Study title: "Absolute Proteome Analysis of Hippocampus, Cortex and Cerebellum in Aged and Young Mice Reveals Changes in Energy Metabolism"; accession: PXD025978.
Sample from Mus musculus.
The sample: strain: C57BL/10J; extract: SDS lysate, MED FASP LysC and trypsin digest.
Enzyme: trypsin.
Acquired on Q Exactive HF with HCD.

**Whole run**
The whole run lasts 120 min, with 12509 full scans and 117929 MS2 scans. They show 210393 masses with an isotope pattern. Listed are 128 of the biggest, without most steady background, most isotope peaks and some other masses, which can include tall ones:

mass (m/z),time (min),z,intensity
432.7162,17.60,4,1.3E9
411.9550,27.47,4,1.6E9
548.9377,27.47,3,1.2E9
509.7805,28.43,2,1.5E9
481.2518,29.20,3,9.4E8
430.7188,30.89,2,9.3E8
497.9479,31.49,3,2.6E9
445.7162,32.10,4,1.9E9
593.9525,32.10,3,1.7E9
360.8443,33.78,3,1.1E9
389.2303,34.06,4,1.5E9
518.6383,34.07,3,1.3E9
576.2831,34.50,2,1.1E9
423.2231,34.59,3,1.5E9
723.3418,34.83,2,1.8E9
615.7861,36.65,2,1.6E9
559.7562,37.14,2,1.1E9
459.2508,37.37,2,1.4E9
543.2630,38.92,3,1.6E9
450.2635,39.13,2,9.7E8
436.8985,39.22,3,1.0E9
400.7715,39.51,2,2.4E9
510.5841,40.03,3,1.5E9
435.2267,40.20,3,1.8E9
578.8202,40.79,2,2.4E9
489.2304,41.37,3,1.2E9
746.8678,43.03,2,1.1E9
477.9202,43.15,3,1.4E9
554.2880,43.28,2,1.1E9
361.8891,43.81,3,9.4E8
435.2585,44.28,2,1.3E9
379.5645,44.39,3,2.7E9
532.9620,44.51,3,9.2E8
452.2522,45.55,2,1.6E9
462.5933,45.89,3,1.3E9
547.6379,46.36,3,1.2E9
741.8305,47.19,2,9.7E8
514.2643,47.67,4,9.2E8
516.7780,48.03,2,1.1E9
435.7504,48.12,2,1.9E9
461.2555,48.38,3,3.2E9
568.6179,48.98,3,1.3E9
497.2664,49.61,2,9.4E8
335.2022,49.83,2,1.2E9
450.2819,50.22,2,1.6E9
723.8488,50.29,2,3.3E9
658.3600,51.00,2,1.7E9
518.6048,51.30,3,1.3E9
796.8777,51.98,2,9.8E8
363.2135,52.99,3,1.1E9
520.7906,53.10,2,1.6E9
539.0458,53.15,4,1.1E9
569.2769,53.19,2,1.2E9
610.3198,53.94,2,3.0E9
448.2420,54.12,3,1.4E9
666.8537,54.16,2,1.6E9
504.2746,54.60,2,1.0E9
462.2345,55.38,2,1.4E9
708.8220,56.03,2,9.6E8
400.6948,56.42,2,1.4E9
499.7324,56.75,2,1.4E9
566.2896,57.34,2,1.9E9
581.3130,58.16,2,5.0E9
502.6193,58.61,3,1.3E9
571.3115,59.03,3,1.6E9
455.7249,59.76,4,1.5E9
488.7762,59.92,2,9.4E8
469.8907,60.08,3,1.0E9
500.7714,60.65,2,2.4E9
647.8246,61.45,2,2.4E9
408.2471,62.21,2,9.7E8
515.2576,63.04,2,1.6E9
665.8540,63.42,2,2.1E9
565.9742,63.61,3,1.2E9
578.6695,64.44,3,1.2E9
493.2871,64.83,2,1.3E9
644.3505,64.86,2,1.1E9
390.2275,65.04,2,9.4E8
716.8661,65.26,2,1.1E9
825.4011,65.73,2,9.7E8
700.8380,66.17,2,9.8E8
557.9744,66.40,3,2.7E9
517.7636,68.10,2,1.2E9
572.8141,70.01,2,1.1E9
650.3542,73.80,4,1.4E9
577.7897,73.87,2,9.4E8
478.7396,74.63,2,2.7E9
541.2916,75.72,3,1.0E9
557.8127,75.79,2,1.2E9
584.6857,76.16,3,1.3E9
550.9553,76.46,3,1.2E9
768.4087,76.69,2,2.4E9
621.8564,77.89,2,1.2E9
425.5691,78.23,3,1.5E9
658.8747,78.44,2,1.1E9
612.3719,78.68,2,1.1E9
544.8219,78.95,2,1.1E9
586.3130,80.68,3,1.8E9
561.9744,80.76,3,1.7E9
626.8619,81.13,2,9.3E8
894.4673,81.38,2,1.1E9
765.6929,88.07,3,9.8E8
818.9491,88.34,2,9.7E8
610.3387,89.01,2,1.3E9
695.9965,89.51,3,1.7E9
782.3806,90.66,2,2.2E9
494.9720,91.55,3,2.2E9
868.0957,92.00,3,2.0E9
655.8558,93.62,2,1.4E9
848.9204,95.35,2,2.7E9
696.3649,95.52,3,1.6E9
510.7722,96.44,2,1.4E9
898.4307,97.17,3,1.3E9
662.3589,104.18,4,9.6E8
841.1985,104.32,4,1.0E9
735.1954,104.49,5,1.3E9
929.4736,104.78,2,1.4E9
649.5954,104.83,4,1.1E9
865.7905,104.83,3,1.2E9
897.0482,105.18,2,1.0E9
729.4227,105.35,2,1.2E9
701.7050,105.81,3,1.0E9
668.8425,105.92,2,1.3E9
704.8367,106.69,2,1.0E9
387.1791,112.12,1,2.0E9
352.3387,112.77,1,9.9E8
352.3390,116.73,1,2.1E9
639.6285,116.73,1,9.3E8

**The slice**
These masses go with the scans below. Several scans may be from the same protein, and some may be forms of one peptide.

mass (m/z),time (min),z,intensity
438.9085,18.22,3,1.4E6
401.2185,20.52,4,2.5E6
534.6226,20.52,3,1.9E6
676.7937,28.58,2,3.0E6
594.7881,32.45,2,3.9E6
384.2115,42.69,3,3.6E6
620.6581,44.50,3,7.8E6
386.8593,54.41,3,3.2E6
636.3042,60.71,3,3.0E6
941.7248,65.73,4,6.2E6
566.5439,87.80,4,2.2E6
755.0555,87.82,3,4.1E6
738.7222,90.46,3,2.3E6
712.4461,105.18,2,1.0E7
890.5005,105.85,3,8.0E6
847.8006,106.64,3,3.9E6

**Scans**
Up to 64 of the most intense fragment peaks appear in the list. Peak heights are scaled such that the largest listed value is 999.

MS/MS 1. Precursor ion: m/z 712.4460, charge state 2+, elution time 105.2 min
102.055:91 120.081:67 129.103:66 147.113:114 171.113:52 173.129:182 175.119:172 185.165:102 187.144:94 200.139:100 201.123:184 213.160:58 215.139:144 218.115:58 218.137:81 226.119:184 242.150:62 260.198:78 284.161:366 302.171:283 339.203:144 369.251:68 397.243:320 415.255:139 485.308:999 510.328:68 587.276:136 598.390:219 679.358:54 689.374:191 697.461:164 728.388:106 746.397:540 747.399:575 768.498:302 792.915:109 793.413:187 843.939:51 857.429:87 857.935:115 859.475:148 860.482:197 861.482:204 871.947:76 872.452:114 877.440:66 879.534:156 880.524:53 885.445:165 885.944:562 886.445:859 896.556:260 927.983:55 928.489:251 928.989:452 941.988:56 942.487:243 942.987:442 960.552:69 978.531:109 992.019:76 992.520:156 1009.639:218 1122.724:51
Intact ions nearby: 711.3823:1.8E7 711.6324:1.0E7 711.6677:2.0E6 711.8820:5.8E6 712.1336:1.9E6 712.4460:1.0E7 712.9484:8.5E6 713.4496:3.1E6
Peptide matches:
1. SLTLLQAVLPQIK [very strong]
From: Rho GTPase-activating protein 44 (Arhgap44, Q5SSM3)
Peaks accounted for: 147.113 = y1; 260.198 = y2; 485.308 = y4; 598.390 = y5; 697.461 = y6; 768.498 = y7; 896.556 = y8; 1009.639 = y9; 1122.724 = y10; 201.123 = b2; 302.171 = b3; 415.255 = b4; 129.103 = y1-18; 879.534 = y8-17; 284.161 = b3-18; 397.243 = b4-18; 510.328 = b5-18; 173.129 = a2; 339.203 = internal-LPQ

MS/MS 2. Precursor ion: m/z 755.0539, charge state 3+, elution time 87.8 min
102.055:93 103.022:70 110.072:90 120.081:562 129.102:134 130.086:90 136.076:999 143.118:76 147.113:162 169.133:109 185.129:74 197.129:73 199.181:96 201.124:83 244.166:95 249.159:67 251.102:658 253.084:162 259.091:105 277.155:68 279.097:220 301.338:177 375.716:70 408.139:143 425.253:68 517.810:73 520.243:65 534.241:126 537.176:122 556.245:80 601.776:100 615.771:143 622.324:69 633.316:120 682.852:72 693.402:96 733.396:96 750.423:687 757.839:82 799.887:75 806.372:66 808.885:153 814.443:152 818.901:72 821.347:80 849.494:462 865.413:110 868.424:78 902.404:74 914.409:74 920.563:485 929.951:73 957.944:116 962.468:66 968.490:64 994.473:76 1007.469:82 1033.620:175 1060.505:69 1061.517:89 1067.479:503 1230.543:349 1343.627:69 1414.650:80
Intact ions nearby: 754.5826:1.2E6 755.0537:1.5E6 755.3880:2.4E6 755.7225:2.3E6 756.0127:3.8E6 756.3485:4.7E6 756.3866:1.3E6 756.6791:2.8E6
Peptide matches:
1. EEQRDYVFYLAVGNYRLK [very strong]
From: Mitochondrial fission 1 protein (Fis1, Q9CQ92)
Peaks accounted for: 147.113 = y1; 693.402 = y5; 750.423 = y6; 375.716 = y6(2+); 849.494 = y7; 425.253 = y7(2+); 1033.620 = y9; 259.091 = b2; 821.347 = b6; 1067.479 = b8; 534.241 = b8(2+); 1230.543 = b9; 615.771 = b9(2+); 1343.627 = b10; 1414.650 = b11; 129.102 = y1-18; 130.086 = y1-17; 733.396 = y6-17; 902.404 = b7-18; 102.055 = a1; 185.129 = internal-LA; 249.159 = internal-YL-28; 251.102 = internal-DY-28; 277.155 = internal-YL; 279.097 = internal-DY; 120.081 = imm. F; 136.076 = imm. Y

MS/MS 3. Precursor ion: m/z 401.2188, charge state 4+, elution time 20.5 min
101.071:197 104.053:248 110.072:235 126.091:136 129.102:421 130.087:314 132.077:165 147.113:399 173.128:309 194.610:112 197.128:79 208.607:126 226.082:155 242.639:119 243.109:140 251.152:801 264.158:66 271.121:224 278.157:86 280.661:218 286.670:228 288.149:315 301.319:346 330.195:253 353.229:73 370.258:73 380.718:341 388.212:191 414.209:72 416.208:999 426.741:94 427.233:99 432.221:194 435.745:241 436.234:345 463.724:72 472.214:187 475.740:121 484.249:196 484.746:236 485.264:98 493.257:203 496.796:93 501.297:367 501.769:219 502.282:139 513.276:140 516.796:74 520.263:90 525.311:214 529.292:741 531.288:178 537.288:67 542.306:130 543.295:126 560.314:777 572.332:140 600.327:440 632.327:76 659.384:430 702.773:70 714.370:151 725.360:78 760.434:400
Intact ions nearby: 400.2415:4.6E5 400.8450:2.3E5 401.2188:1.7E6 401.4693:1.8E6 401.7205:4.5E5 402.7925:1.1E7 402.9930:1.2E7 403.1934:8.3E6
Peptide matches:
1. MRQLANQTVGRAEK [very strong]
From: Rho GTPase-activating protein 44 (Arhgap44, Q5SSM3)
Peaks accounted for: 147.113 = y1; 560.314 = y5; 280.661 = y5(2+); 659.384 = y6; 330.195 = y6(2+); 760.434 = y7; 380.718 = y7(2+); 501.769 = y9(2+); 537.288 = y10(2+); 288.149 = b2; 416.208 = b3; 208.607 = b3(2+); 529.292 = b4; 600.327 = b5; 714.370 = b6; 129.102 = y1-18; 130.087 = y1-17; 542.306 = y5-18; 435.745 = y8-18(2+); 436.234 = y8-17(2+); 493.257 = y9-17(2+); 271.121 = b2-17; 463.724 = b8-17(2+); 388.212 = a3; 501.297 = a4; 572.332 = a5; 243.109 = internal-NQ; 414.209 = internal-GRAE; 427.233 = internal-QLAN; 101.071 = imm. Q; 104.053 = imm. M

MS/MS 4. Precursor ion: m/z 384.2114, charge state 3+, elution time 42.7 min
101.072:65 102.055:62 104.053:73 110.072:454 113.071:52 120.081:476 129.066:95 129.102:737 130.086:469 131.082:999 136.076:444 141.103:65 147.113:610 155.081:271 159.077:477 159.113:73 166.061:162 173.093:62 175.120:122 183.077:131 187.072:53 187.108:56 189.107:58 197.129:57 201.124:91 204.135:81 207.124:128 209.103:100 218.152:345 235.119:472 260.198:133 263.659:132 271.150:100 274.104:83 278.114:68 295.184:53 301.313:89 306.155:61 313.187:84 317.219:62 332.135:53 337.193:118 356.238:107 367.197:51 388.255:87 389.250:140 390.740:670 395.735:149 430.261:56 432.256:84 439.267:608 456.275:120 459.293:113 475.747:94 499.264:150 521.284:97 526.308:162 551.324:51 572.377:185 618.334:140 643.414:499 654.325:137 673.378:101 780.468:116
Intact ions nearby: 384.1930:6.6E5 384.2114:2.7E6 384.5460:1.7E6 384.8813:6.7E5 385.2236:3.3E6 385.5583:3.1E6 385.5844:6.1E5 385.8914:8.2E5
Peptide matches:
1. SADPHAIAGALK [very strong]
From: Rho GTPase-activating protein 44 (Arhgap44, Q5SSM3)
Peaks accounted for: 147.113 = y1; 260.198 = y2; 388.255 = y4; 459.293 = y5; 572.377 = y6; 643.414 = y7; 780.468 = y8; 390.740 = y8(2+); 439.267 = y9(2+); 159.077 = b2; 274.104 = b3; 129.102 = y1-18; 130.086 = y1-17; 131.082 = a2; 101.072 = internal-AG-28; 129.066 = internal-AG; 187.072 = internal-AD; 207.124 = internal-PH-28; 209.103 = internal-HA; 235.119 = internal-PH; 306.155 = internal-PHA; 313.187 = internal-AIAG; 110.072 = imm. H

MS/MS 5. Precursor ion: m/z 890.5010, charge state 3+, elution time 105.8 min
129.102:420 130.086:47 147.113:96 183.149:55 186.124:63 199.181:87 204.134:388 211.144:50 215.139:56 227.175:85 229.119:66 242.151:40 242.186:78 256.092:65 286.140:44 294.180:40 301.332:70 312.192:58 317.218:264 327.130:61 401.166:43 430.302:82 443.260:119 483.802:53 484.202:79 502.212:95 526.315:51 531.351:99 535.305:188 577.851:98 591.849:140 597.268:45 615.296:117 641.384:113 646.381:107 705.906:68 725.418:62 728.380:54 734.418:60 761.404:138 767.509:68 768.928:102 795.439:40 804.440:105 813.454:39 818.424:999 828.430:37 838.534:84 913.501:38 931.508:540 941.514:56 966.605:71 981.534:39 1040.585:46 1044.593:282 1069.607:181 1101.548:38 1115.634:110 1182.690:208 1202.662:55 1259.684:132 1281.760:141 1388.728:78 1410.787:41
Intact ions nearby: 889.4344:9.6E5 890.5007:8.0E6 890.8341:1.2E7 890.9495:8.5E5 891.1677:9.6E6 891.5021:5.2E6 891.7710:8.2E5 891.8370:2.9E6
Peptide matches:
1. KLPLTTLAQCLVEGSAILGDDTLLGK [very strong]
From: Rho GTPase-activating protein 44 (Arhgap44, Q5SSM3)
Peaks accounted for: 147.113 = y1; 204.134 = y2; 317.218 = y3; 430.302 = y4; 531.351 = y5; 646.381 = y6; 761.404 = y7; 818.424 = y8; 931.508 = y9; 1044.593 = y10; 1115.634 = y11; 1202.662 = y12; 1259.684 = y13; 1388.728 = y14; 242.186 = b2; 767.509 = b7; 838.534 = b8; 966.605 = b9; 483.802 = b9(2+); 1069.607 = b10; 535.305 = b10(2+); 1182.690 = b11; 591.849 = b11(2+); 1281.760 = b12; 641.384 = b12(2+); 705.906 = b13(2+); 734.418 = b14(2+); 813.454 = b16(2+); 129.102 = y1-18; 130.086 = y1-17; 186.124 = y2-18; 913.501 = y9-18; 768.928 = b15-18(2+); 804.440 = b16-18(2+); 183.149 = internal-LP-28; 199.181 = internal-IL-28; 211.144 = internal-LP; 215.139 = internal-LT; 227.175 = internal-IL; 229.119 = internal-VE; 286.140 = internal-VEG; 294.180 = internal-PLT-18; 312.192 = internal-PLT; 401.166 = internal-LGDD

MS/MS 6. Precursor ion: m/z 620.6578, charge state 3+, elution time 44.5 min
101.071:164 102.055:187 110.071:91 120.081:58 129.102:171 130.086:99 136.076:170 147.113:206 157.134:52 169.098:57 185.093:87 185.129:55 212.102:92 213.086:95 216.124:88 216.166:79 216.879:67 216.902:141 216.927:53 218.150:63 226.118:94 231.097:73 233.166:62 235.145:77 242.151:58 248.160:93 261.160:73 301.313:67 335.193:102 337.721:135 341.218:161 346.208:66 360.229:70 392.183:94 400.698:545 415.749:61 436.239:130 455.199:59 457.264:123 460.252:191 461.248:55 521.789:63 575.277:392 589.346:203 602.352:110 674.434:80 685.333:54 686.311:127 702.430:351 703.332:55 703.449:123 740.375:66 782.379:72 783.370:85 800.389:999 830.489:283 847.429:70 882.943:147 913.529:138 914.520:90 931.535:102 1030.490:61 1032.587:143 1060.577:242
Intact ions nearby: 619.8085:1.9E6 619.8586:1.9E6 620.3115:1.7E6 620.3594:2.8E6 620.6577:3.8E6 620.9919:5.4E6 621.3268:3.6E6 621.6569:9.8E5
Peptide matches:
1. YVRGLLQTEPQN[Deamidated]NQAK [strong]
2. YVRGLLQTEPQNN[Deamidated]QAK [very weak]
Too few site-determining ions to place the modification firmly.
From: Mitochondrial fission 1 protein (Fis1, Q9CQ92)
Fragments explained for the first candidate: 147.113 = y1; 218.150 = y2; 346.208 = y3; 460.252 = y4; 575.277 = y5; 703.332 = y6; 800.389 = y7; 400.698 = y7(2+); 589.346 = b5; 702.430 = b6; 830.489 = b7; 415.749 = b7(2+); 931.535 = b8; 1060.577 = b9; 129.102 = y1-18; 130.086 = y1-17; 686.311 = y6-17; 783.370 = y7-17; 392.183 = y7-17(2+); 913.529 = b8-18; 457.264 = b8-18(2+); 521.789 = b9-18(2+); 235.145 = a2; 674.434 = a6; 1032.587 = a9; 213.086 = internal-TE-18; 226.118 = internal-PQ; 231.097 = internal-TE; 242.151 = internal-LQ; 101.071 = imm. Q; 102.055 = imm. E; 136.076 = imm. Y

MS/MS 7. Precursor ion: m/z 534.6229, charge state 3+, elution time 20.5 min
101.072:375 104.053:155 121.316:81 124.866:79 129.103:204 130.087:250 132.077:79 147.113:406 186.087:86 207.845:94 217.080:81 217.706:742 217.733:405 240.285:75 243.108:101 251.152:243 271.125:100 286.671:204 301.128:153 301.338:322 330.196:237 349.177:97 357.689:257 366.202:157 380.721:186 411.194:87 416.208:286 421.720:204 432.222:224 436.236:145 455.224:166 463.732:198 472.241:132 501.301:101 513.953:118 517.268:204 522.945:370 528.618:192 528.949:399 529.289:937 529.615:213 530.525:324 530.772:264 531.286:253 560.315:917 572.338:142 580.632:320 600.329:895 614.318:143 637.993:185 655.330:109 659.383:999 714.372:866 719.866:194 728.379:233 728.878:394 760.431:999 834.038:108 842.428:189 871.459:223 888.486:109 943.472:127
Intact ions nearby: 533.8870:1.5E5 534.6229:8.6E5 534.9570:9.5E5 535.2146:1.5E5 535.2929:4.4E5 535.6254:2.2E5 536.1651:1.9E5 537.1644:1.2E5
Same neutral mass as scan 3, at another charge and at about the same time. The peaks in common include scan 3's b5, b6, y1, y5, y6, y6(2+), y7 and y7(2+).
Peptide matches:
1. MRQLANQTVGRAEK [very strong]
From: Rho GTPase-activating protein 44 (Arhgap44, Q5SSM3)
Peaks accounted for: 147.113 = y1; 560.315 = y5; 659.383 = y6; 330.196 = y6(2+); 760.431 = y7; 380.721 = y7(2+); 888.486 = y8; 416.208 = b3; 529.289 = b4; 600.329 = b5; 714.372 = b6; 357.689 = b6(2+); 842.428 = b7; 421.720 = b7(2+); 943.472 = b8; 472.241 = b8(2+); 728.379 = b13(2+); 129.103 = y1-18; 130.087 = y1-17; 871.459 = y8-17; 436.236 = y8-17(2+); 271.125 = b2-17; 349.177 = b6-17(2+); 463.732 = b8-17(2+); 719.866 = b13-17(2+); 572.338 = a5; 528.618 = precursor-18(3+); 528.949 = precursor-17(3+); 186.087 = internal-AN; 243.108 = internal-NQ; 101.072 = imm. Q; 104.053 = imm. M; 728.878 = b13(2+) isotope

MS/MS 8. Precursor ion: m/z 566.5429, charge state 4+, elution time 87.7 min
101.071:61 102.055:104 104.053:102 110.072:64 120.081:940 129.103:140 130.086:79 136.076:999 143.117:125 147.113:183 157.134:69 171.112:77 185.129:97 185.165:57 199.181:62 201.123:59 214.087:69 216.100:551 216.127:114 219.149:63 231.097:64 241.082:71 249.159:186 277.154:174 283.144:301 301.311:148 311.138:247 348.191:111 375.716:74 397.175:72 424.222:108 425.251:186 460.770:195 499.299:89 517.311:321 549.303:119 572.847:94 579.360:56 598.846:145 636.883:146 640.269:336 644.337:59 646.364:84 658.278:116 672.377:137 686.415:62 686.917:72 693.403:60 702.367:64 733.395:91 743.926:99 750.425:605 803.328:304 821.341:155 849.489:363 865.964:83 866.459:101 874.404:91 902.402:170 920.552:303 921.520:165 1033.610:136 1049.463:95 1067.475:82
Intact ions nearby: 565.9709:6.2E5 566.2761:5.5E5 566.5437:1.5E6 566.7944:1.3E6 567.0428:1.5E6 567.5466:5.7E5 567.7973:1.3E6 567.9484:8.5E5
The same neutral mass as scan 2, in a different charge state and at about the same time. The peaks in common include that scan's b8, y1, y5, y6, y6(2+), y7, y7(2+) and y9.
Peptide matches:
1. EEQRDYVFYLAVGNYRLK [very strong]
From: Mitochondrial fission 1 protein (Fis1, Q9CQ92)
Peaks accounted for: 147.113 = y1; 579.360 = y4; 693.403 = y5; 750.425 = y6; 375.716 = y6(2+); 849.489 = y7; 425.251 = y7(2+); 460.770 = y8(2+); 1033.610 = y9; 517.311 = y9(2+); 598.846 = y10(2+); 672.377 = y11(2+); 658.278 = b5; 821.341 = b6; 1067.475 = b8; 129.103 = y1-18; 130.086 = y1-17; 733.395 = y6-17; 241.082 = b2-18; 640.269 = b5-18; 803.328 = b6-18; 902.402 = b7-18; 1049.463 = b8-18; 102.055 = a1; 231.097 = a2; 143.117 = internal-AV-28; 157.134 = internal-LA-28; 171.112 = internal-AV; 185.129 = internal-LA; 249.159 = internal-YL-28; 277.154 = internal-YL; 283.144 = internal-FY-28; 311.138 = internal-FY; 348.191 = internal-YLA; 424.222 = internal-FYL; 101.071 = imm. Q; 120.081 = imm. F; 136.076 = imm. Y

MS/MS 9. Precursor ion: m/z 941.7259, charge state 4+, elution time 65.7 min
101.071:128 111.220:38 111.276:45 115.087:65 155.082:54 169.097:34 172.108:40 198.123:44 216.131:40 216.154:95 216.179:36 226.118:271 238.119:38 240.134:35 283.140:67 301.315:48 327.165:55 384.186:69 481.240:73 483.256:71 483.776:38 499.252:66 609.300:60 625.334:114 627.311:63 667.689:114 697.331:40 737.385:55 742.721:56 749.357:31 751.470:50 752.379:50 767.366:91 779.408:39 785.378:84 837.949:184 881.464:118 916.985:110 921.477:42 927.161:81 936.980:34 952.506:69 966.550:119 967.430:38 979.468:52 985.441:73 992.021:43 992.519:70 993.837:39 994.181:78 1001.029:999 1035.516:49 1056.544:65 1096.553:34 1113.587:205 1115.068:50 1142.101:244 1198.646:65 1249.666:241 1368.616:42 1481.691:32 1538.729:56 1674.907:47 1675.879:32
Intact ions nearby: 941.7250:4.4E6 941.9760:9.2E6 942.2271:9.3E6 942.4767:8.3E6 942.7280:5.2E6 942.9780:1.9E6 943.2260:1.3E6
Peptide matches:
1. GSPGSIQGTPCPGTQLGPQPAASPSQLPADQSPHTLRK [strong]
From: Rho GTPase-activating protein 44 (Arhgap44, Q5SSM3)
Peaks accounted for: 751.470 = y6; 966.550 = y8; 483.776 = y8(2+); 1249.666 = y11; 625.334 = y11(2+); 1674.907 = y15; 837.949 = y15(2+); 881.464 = y16(2+); 916.985 = y17(2+); 952.506 = y18(2+); 1001.029 = y19(2+); 667.689 = y19(3+); 1113.587 = y21(2+); 742.721 = y21(3+); 1142.101 = y22(2+); 1198.646 = y23(2+); 927.161 = y27(3+); 993.837 = y29(3+); 499.252 = b6; 627.311 = b7; 785.378 = b9; 985.441 = b11; 1368.616 = b15; 1481.691 = b16; 1538.729 = b17; 737.385 = y13-17(2+); 992.021 = y19-18(2+); 992.519 = y19-17(2+); 1056.544 = y20-17(2+); 481.240 = b6-18; 609.300 = b7-18; 767.366 = b9-18; 967.430 = b11-18; 155.082 = internal-PG; 169.097 = internal-PA; 198.123 = internal-PQ-28; 226.118 = internal-PQ; 240.134 = internal-PAA; 283.140 = internal-GPQ; 327.165 = internal-PAAS; 384.186 = internal-QGTP; 483.256 = internal-PGSIQ; 101.071 = imm. Q

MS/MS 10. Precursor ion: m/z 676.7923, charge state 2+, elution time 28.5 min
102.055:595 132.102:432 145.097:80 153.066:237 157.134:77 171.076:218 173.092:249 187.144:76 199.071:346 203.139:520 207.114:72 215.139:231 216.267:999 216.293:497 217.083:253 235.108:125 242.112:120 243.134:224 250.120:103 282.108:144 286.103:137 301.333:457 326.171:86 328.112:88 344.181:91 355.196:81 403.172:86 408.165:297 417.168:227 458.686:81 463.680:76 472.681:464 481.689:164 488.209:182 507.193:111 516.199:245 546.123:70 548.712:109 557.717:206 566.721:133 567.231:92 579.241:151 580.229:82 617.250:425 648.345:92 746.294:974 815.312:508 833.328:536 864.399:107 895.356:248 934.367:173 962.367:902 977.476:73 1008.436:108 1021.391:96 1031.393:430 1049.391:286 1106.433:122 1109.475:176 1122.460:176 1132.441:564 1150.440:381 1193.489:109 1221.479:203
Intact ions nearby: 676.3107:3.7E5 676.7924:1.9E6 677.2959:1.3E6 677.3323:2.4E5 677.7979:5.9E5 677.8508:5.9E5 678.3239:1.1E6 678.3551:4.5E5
Peptide matches:
1. RDSEEESESTAL [very strong]
From: Rho GTPase-activating protein 44 (Arhgap44, Q5SSM3)
Peaks accounted for: 132.102 = y1; 203.139 = y2; 488.209 = b4; 617.250 = b5; 746.294 = b6; 833.328 = b7; 417.168 = b7(2+); 962.367 = b8; 481.689 = b8(2+); 1049.391 = b9; 1150.440 = b10; 1221.479 = b11; 815.312 = b7-18; 408.165 = b7-18(2+); 472.681 = b8-18(2+); 1031.393 = b9-18; 516.199 = b9-18(2+); 1132.441 = b10-18; 566.721 = b10-18(2+); 934.367 = a8; 1122.460 = a10; 1193.489 = a11; 145.097 = internal-TA-28; 173.092 = internal-TA; 199.071 = internal-SE-18; 217.083 = internal-SE; 102.055 = imm. E

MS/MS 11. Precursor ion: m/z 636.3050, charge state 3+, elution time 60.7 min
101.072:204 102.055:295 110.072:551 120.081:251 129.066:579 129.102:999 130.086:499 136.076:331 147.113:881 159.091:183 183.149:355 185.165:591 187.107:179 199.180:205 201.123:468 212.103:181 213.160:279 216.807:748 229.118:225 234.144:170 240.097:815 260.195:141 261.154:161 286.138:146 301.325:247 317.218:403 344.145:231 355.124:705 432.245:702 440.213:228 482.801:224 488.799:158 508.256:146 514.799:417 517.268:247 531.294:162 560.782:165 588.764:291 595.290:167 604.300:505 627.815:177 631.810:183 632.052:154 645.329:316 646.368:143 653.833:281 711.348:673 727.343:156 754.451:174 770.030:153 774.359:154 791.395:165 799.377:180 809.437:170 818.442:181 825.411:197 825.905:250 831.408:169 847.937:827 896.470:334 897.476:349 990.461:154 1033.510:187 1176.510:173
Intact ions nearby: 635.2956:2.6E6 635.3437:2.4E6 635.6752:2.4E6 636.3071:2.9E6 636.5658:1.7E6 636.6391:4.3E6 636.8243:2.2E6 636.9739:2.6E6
Peptide matches:
1. EQDIDVSSHSYTIN[Deamidated]GLK [very strong]
From: Neogenin (Neo1, P97798)
Peaks accounted for: 147.113 = y1; 260.195 = y2; 317.218 = y3; 432.245 = y4; 646.368 = y6; 809.437 = y7; 896.470 = y8; 517.268 = y9(2+); 560.782 = y10(2+); 604.300 = y11(2+); 653.833 = y12(2+); 711.348 = y13(2+); 825.411 = y15(2+); 129.102 = y1-18; 130.086 = y1-17; 508.256 = y9-18(2+); 595.290 = y11-18(2+); 645.329 = y12-17(2+); 240.097 = b2-18; 355.124 = b3-18; 102.055 = a1; 187.107 = internal-VS; 201.123 = internal-DI-28; 229.118 = internal-DI; 286.138 = internal-IN[Deamidated]G; 344.145 = internal-DID; 101.072 = imm. Q; 110.072 = imm. H; 136.076 = imm. Y; 825.905 = y15(2+) isotope; 897.476 = y8 isotope

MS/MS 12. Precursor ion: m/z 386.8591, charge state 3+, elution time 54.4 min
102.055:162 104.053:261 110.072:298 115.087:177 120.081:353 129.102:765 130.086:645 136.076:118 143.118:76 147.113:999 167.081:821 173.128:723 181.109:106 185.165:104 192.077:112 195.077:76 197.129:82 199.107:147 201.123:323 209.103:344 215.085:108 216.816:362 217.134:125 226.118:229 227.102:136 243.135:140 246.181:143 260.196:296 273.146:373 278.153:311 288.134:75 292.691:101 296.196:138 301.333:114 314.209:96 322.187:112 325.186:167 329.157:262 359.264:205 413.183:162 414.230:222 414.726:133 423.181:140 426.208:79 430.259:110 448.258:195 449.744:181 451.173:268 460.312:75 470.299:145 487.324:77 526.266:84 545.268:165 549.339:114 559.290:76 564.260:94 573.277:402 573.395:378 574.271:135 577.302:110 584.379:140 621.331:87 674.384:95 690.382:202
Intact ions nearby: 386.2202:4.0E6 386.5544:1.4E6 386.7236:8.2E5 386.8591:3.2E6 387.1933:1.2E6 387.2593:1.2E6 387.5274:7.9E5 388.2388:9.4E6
Peptide matches:
1. EMAHLEGLMK [very strong]
From: Neogenin (Neo1, P97798)
Peaks accounted for: 147.113 = y1; 278.153 = y2; 448.258 = y4; 577.302 = y5; 690.382 = y6; 414.230 = y7(2+); 449.744 = y8(2+); 129.102 = y1-18; 130.086 = y1-17; 559.290 = y5-18; 451.173 = b4-18; 564.260 = b5-18; 102.055 = a1; 322.187 = internal-AHL; 104.053 = imm. M; 110.072 = imm. H

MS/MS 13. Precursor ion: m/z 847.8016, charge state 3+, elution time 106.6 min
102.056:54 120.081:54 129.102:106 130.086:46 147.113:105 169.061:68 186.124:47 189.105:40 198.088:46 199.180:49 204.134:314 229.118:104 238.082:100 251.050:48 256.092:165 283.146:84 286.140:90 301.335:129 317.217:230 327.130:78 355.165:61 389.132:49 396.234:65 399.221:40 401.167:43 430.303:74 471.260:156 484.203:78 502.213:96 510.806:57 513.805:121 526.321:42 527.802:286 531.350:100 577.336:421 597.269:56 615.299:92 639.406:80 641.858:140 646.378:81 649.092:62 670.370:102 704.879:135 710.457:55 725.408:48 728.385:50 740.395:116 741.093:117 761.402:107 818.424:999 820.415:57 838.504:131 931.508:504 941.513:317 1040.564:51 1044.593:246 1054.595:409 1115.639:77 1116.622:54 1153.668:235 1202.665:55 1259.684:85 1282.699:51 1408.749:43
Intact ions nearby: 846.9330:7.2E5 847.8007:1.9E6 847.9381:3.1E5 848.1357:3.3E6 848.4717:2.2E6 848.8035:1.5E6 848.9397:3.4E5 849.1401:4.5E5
Relative to scan 5, this peptide measures about 128.10 Da lighter. The peaks in common include that scan's y6, y7, y8, y9, y10, y11, y12 and y13. Moved by the same mass: that scan's b7 to 639.406 (b6 here), b9 to 838.504 (b8 here), b10 to 941.513 (b9 here), b11 to 1054.595 (b10 here), b12 to 1153.668 (b11 here).
Peptide matches:
1. LPLTTLAQCLVEGSAILGDDTLLGK [very strong]
From: Rho GTPase-activating protein 44 (Arhgap44, Q5SSM3)
Peaks accounted for: 147.113 = y1; 204.134 = y2; 317.217 = y3; 430.303 = y4; 531.350 = y5; 646.378 = y6; 761.402 = y7; 818.424 = y8; 931.508 = y9; 1044.593 = y10; 1115.639 = y11; 1202.665 = y12; 1259.684 = y13; 526.321 = b5; 639.406 = b6; 838.504 = b8; 941.513 = b9; 1054.595 = b10; 1153.668 = b11; 1282.699 = b12; 129.102 = y1-18; 130.086 = y1-17; 186.124 = y2-18; 1408.749 = b14-18; 229.118 = internal-VE; 286.140 = internal-VEG; 389.132 = internal-GDDT; 399.221 = internal-LVEG; 401.167 = internal-LGDD; 102.056 = imm. E

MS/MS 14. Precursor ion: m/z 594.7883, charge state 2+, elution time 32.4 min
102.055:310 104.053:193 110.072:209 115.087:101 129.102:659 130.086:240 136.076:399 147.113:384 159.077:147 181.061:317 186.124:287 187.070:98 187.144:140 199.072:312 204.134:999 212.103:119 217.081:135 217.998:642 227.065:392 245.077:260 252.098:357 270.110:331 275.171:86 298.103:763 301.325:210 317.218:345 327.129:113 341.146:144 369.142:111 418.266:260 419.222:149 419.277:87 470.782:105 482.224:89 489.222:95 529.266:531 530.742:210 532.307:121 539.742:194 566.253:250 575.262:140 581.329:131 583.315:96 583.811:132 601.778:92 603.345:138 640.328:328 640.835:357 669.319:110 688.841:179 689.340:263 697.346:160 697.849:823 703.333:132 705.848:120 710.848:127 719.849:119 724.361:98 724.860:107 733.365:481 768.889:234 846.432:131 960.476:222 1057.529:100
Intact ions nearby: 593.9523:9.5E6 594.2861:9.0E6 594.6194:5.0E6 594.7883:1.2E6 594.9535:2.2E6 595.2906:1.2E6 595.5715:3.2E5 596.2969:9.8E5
Peptide matches:
1. MPNDQALGSAGK [very strong]
From: Neogenin (Neo1, P97798)
Peaks accounted for: 147.113 = y1; 204.134 = y2; 275.171 = y3; 419.222 = y5; 532.307 = y6; 603.345 = y7; 846.432 = y9; 960.476 = y10; 1057.529 = y11; 529.266 = y11(2+); 129.102 = y1-18; 130.086 = y1-17; 186.124 = y2-18; 327.129 = internal-PND; 104.053 = imm. M

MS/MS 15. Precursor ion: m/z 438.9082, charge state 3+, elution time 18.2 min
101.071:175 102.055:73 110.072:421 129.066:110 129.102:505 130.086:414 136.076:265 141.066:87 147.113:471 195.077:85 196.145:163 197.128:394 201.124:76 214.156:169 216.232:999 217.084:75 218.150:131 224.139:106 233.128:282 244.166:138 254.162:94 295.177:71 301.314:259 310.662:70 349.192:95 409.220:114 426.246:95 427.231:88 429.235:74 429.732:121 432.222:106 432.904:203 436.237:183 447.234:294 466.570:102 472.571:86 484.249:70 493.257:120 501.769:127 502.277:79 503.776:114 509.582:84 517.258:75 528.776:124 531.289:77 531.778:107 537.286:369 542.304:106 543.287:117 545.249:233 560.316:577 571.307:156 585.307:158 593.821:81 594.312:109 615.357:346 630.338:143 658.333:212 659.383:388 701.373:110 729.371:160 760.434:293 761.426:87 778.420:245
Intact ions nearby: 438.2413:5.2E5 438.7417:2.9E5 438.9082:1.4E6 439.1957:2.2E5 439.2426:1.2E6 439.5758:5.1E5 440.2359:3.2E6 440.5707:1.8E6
Compared with scan 3, this peptide measures about 287.14 Da lighter. Shared peaks include scan 3's y1, y5, y6, y7, y9(2+) and y10(2+). Moved by the same mass: that scan's b6 to 427.231 (b4 here).
Peptide matches:
1. QLANQTVGRAEK [very strong]
From: Rho GTPase-activating protein 44 (Arhgap44, Q5SSM3) (or a close relative)
Peaks accounted for: 147.113 = y1; 560.316 = y5; 659.383 = y6; 760.434 = y7; 501.769 = y9(2+); 537.286 = y10(2+); 593.821 = y11(2+); 427.231 = b4; 129.102 = y1-18; 130.086 = y1-17; 542.304 = y5-18; 543.287 = y5-17; 436.237 = y8-17(2+); 493.257 = y9-17(2+); 528.776 = y10-17(2+); 224.139 = b2-18; 295.177 = b3-18; 409.220 = b4-18; 101.071 = a1; 214.156 = a2; 432.904 = precursor-18(3+); 102.055 = imm. E

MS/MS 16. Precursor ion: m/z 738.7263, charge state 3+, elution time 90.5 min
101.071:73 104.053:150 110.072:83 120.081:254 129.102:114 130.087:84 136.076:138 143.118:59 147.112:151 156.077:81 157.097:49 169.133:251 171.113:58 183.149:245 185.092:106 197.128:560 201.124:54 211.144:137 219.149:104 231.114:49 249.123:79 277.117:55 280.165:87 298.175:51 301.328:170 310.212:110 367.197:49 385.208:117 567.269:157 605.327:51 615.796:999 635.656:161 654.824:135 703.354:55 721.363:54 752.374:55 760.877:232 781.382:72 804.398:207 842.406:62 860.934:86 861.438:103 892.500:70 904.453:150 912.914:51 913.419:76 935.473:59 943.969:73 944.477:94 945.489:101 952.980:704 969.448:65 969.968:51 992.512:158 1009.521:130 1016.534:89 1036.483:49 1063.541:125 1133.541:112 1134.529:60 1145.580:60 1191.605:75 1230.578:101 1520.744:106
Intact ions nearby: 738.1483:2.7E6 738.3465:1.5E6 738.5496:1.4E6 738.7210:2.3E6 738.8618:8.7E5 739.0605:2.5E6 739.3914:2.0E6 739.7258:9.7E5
Peptide matches: unassigned

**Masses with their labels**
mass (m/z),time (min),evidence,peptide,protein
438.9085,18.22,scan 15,QLANQTVGRAEK,Arhgap44 (or a close relative)
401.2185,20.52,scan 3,MRQLANQTVGRAEK,Arhgap44
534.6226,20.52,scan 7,MRQLANQTVGRAEK,Arhgap44
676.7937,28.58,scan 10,RDSEEESESTAL,Arhgap44
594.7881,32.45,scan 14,MPNDQALGSAGK,Neo1
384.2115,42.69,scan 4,SADPHAIAGALK,Arhgap44
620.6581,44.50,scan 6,YVRGLLQTEPQN[Deamidated]NQAK (site uncertain),Fis1
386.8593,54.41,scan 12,EMAHLEGLMK,Neo1
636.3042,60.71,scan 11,EQDIDVSSHSYTIN[Deamidated]GLK,Neo1
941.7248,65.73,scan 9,GSPGSIQGTPCPGTQLGPQPAASPSQLPADQSPHTLRK,Arhgap44
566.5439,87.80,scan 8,EEQRDYVFYLAVGNYRLK,Fis1
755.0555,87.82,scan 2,EEQRDYVFYLAVGNYRLK,Fis1
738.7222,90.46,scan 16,unknown,-
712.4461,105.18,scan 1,SLTLLQAVLPQIK,Arhgap44
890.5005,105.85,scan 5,KLPLTTLAQCLVEGSAILGDDTLLGK,Arhgap44
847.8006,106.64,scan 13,LPLTTLAQCLVEGSAILGDDTLLGK,Arhgap44

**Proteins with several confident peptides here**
- Scans 1, 3, 4, 5, 7, 9, 10, 13 and 15: 8 peptides of Rho GTPase-activating protein 44 (Arhgap44, Q5SSM3). These scans cover residues 8-21, 68-93, 229-241, 317-328, 605-642 and 803-814 of its 814 residues. 1 of the peptides could also come from a close relative.
- Scans 2, 6 and 8: 2 peptides of Mitochondrial fission 1 protein (Fis1, Q9CQ92). These scans cover residues 68-85 and 93-108 of its 152 residues.
- Scans 11, 12 and 14: 3 peptides of Neogenin (Neo1, P97798). These scans cover residues 615-631, 1091-1102 and 1475-1484 of its 1492 residues.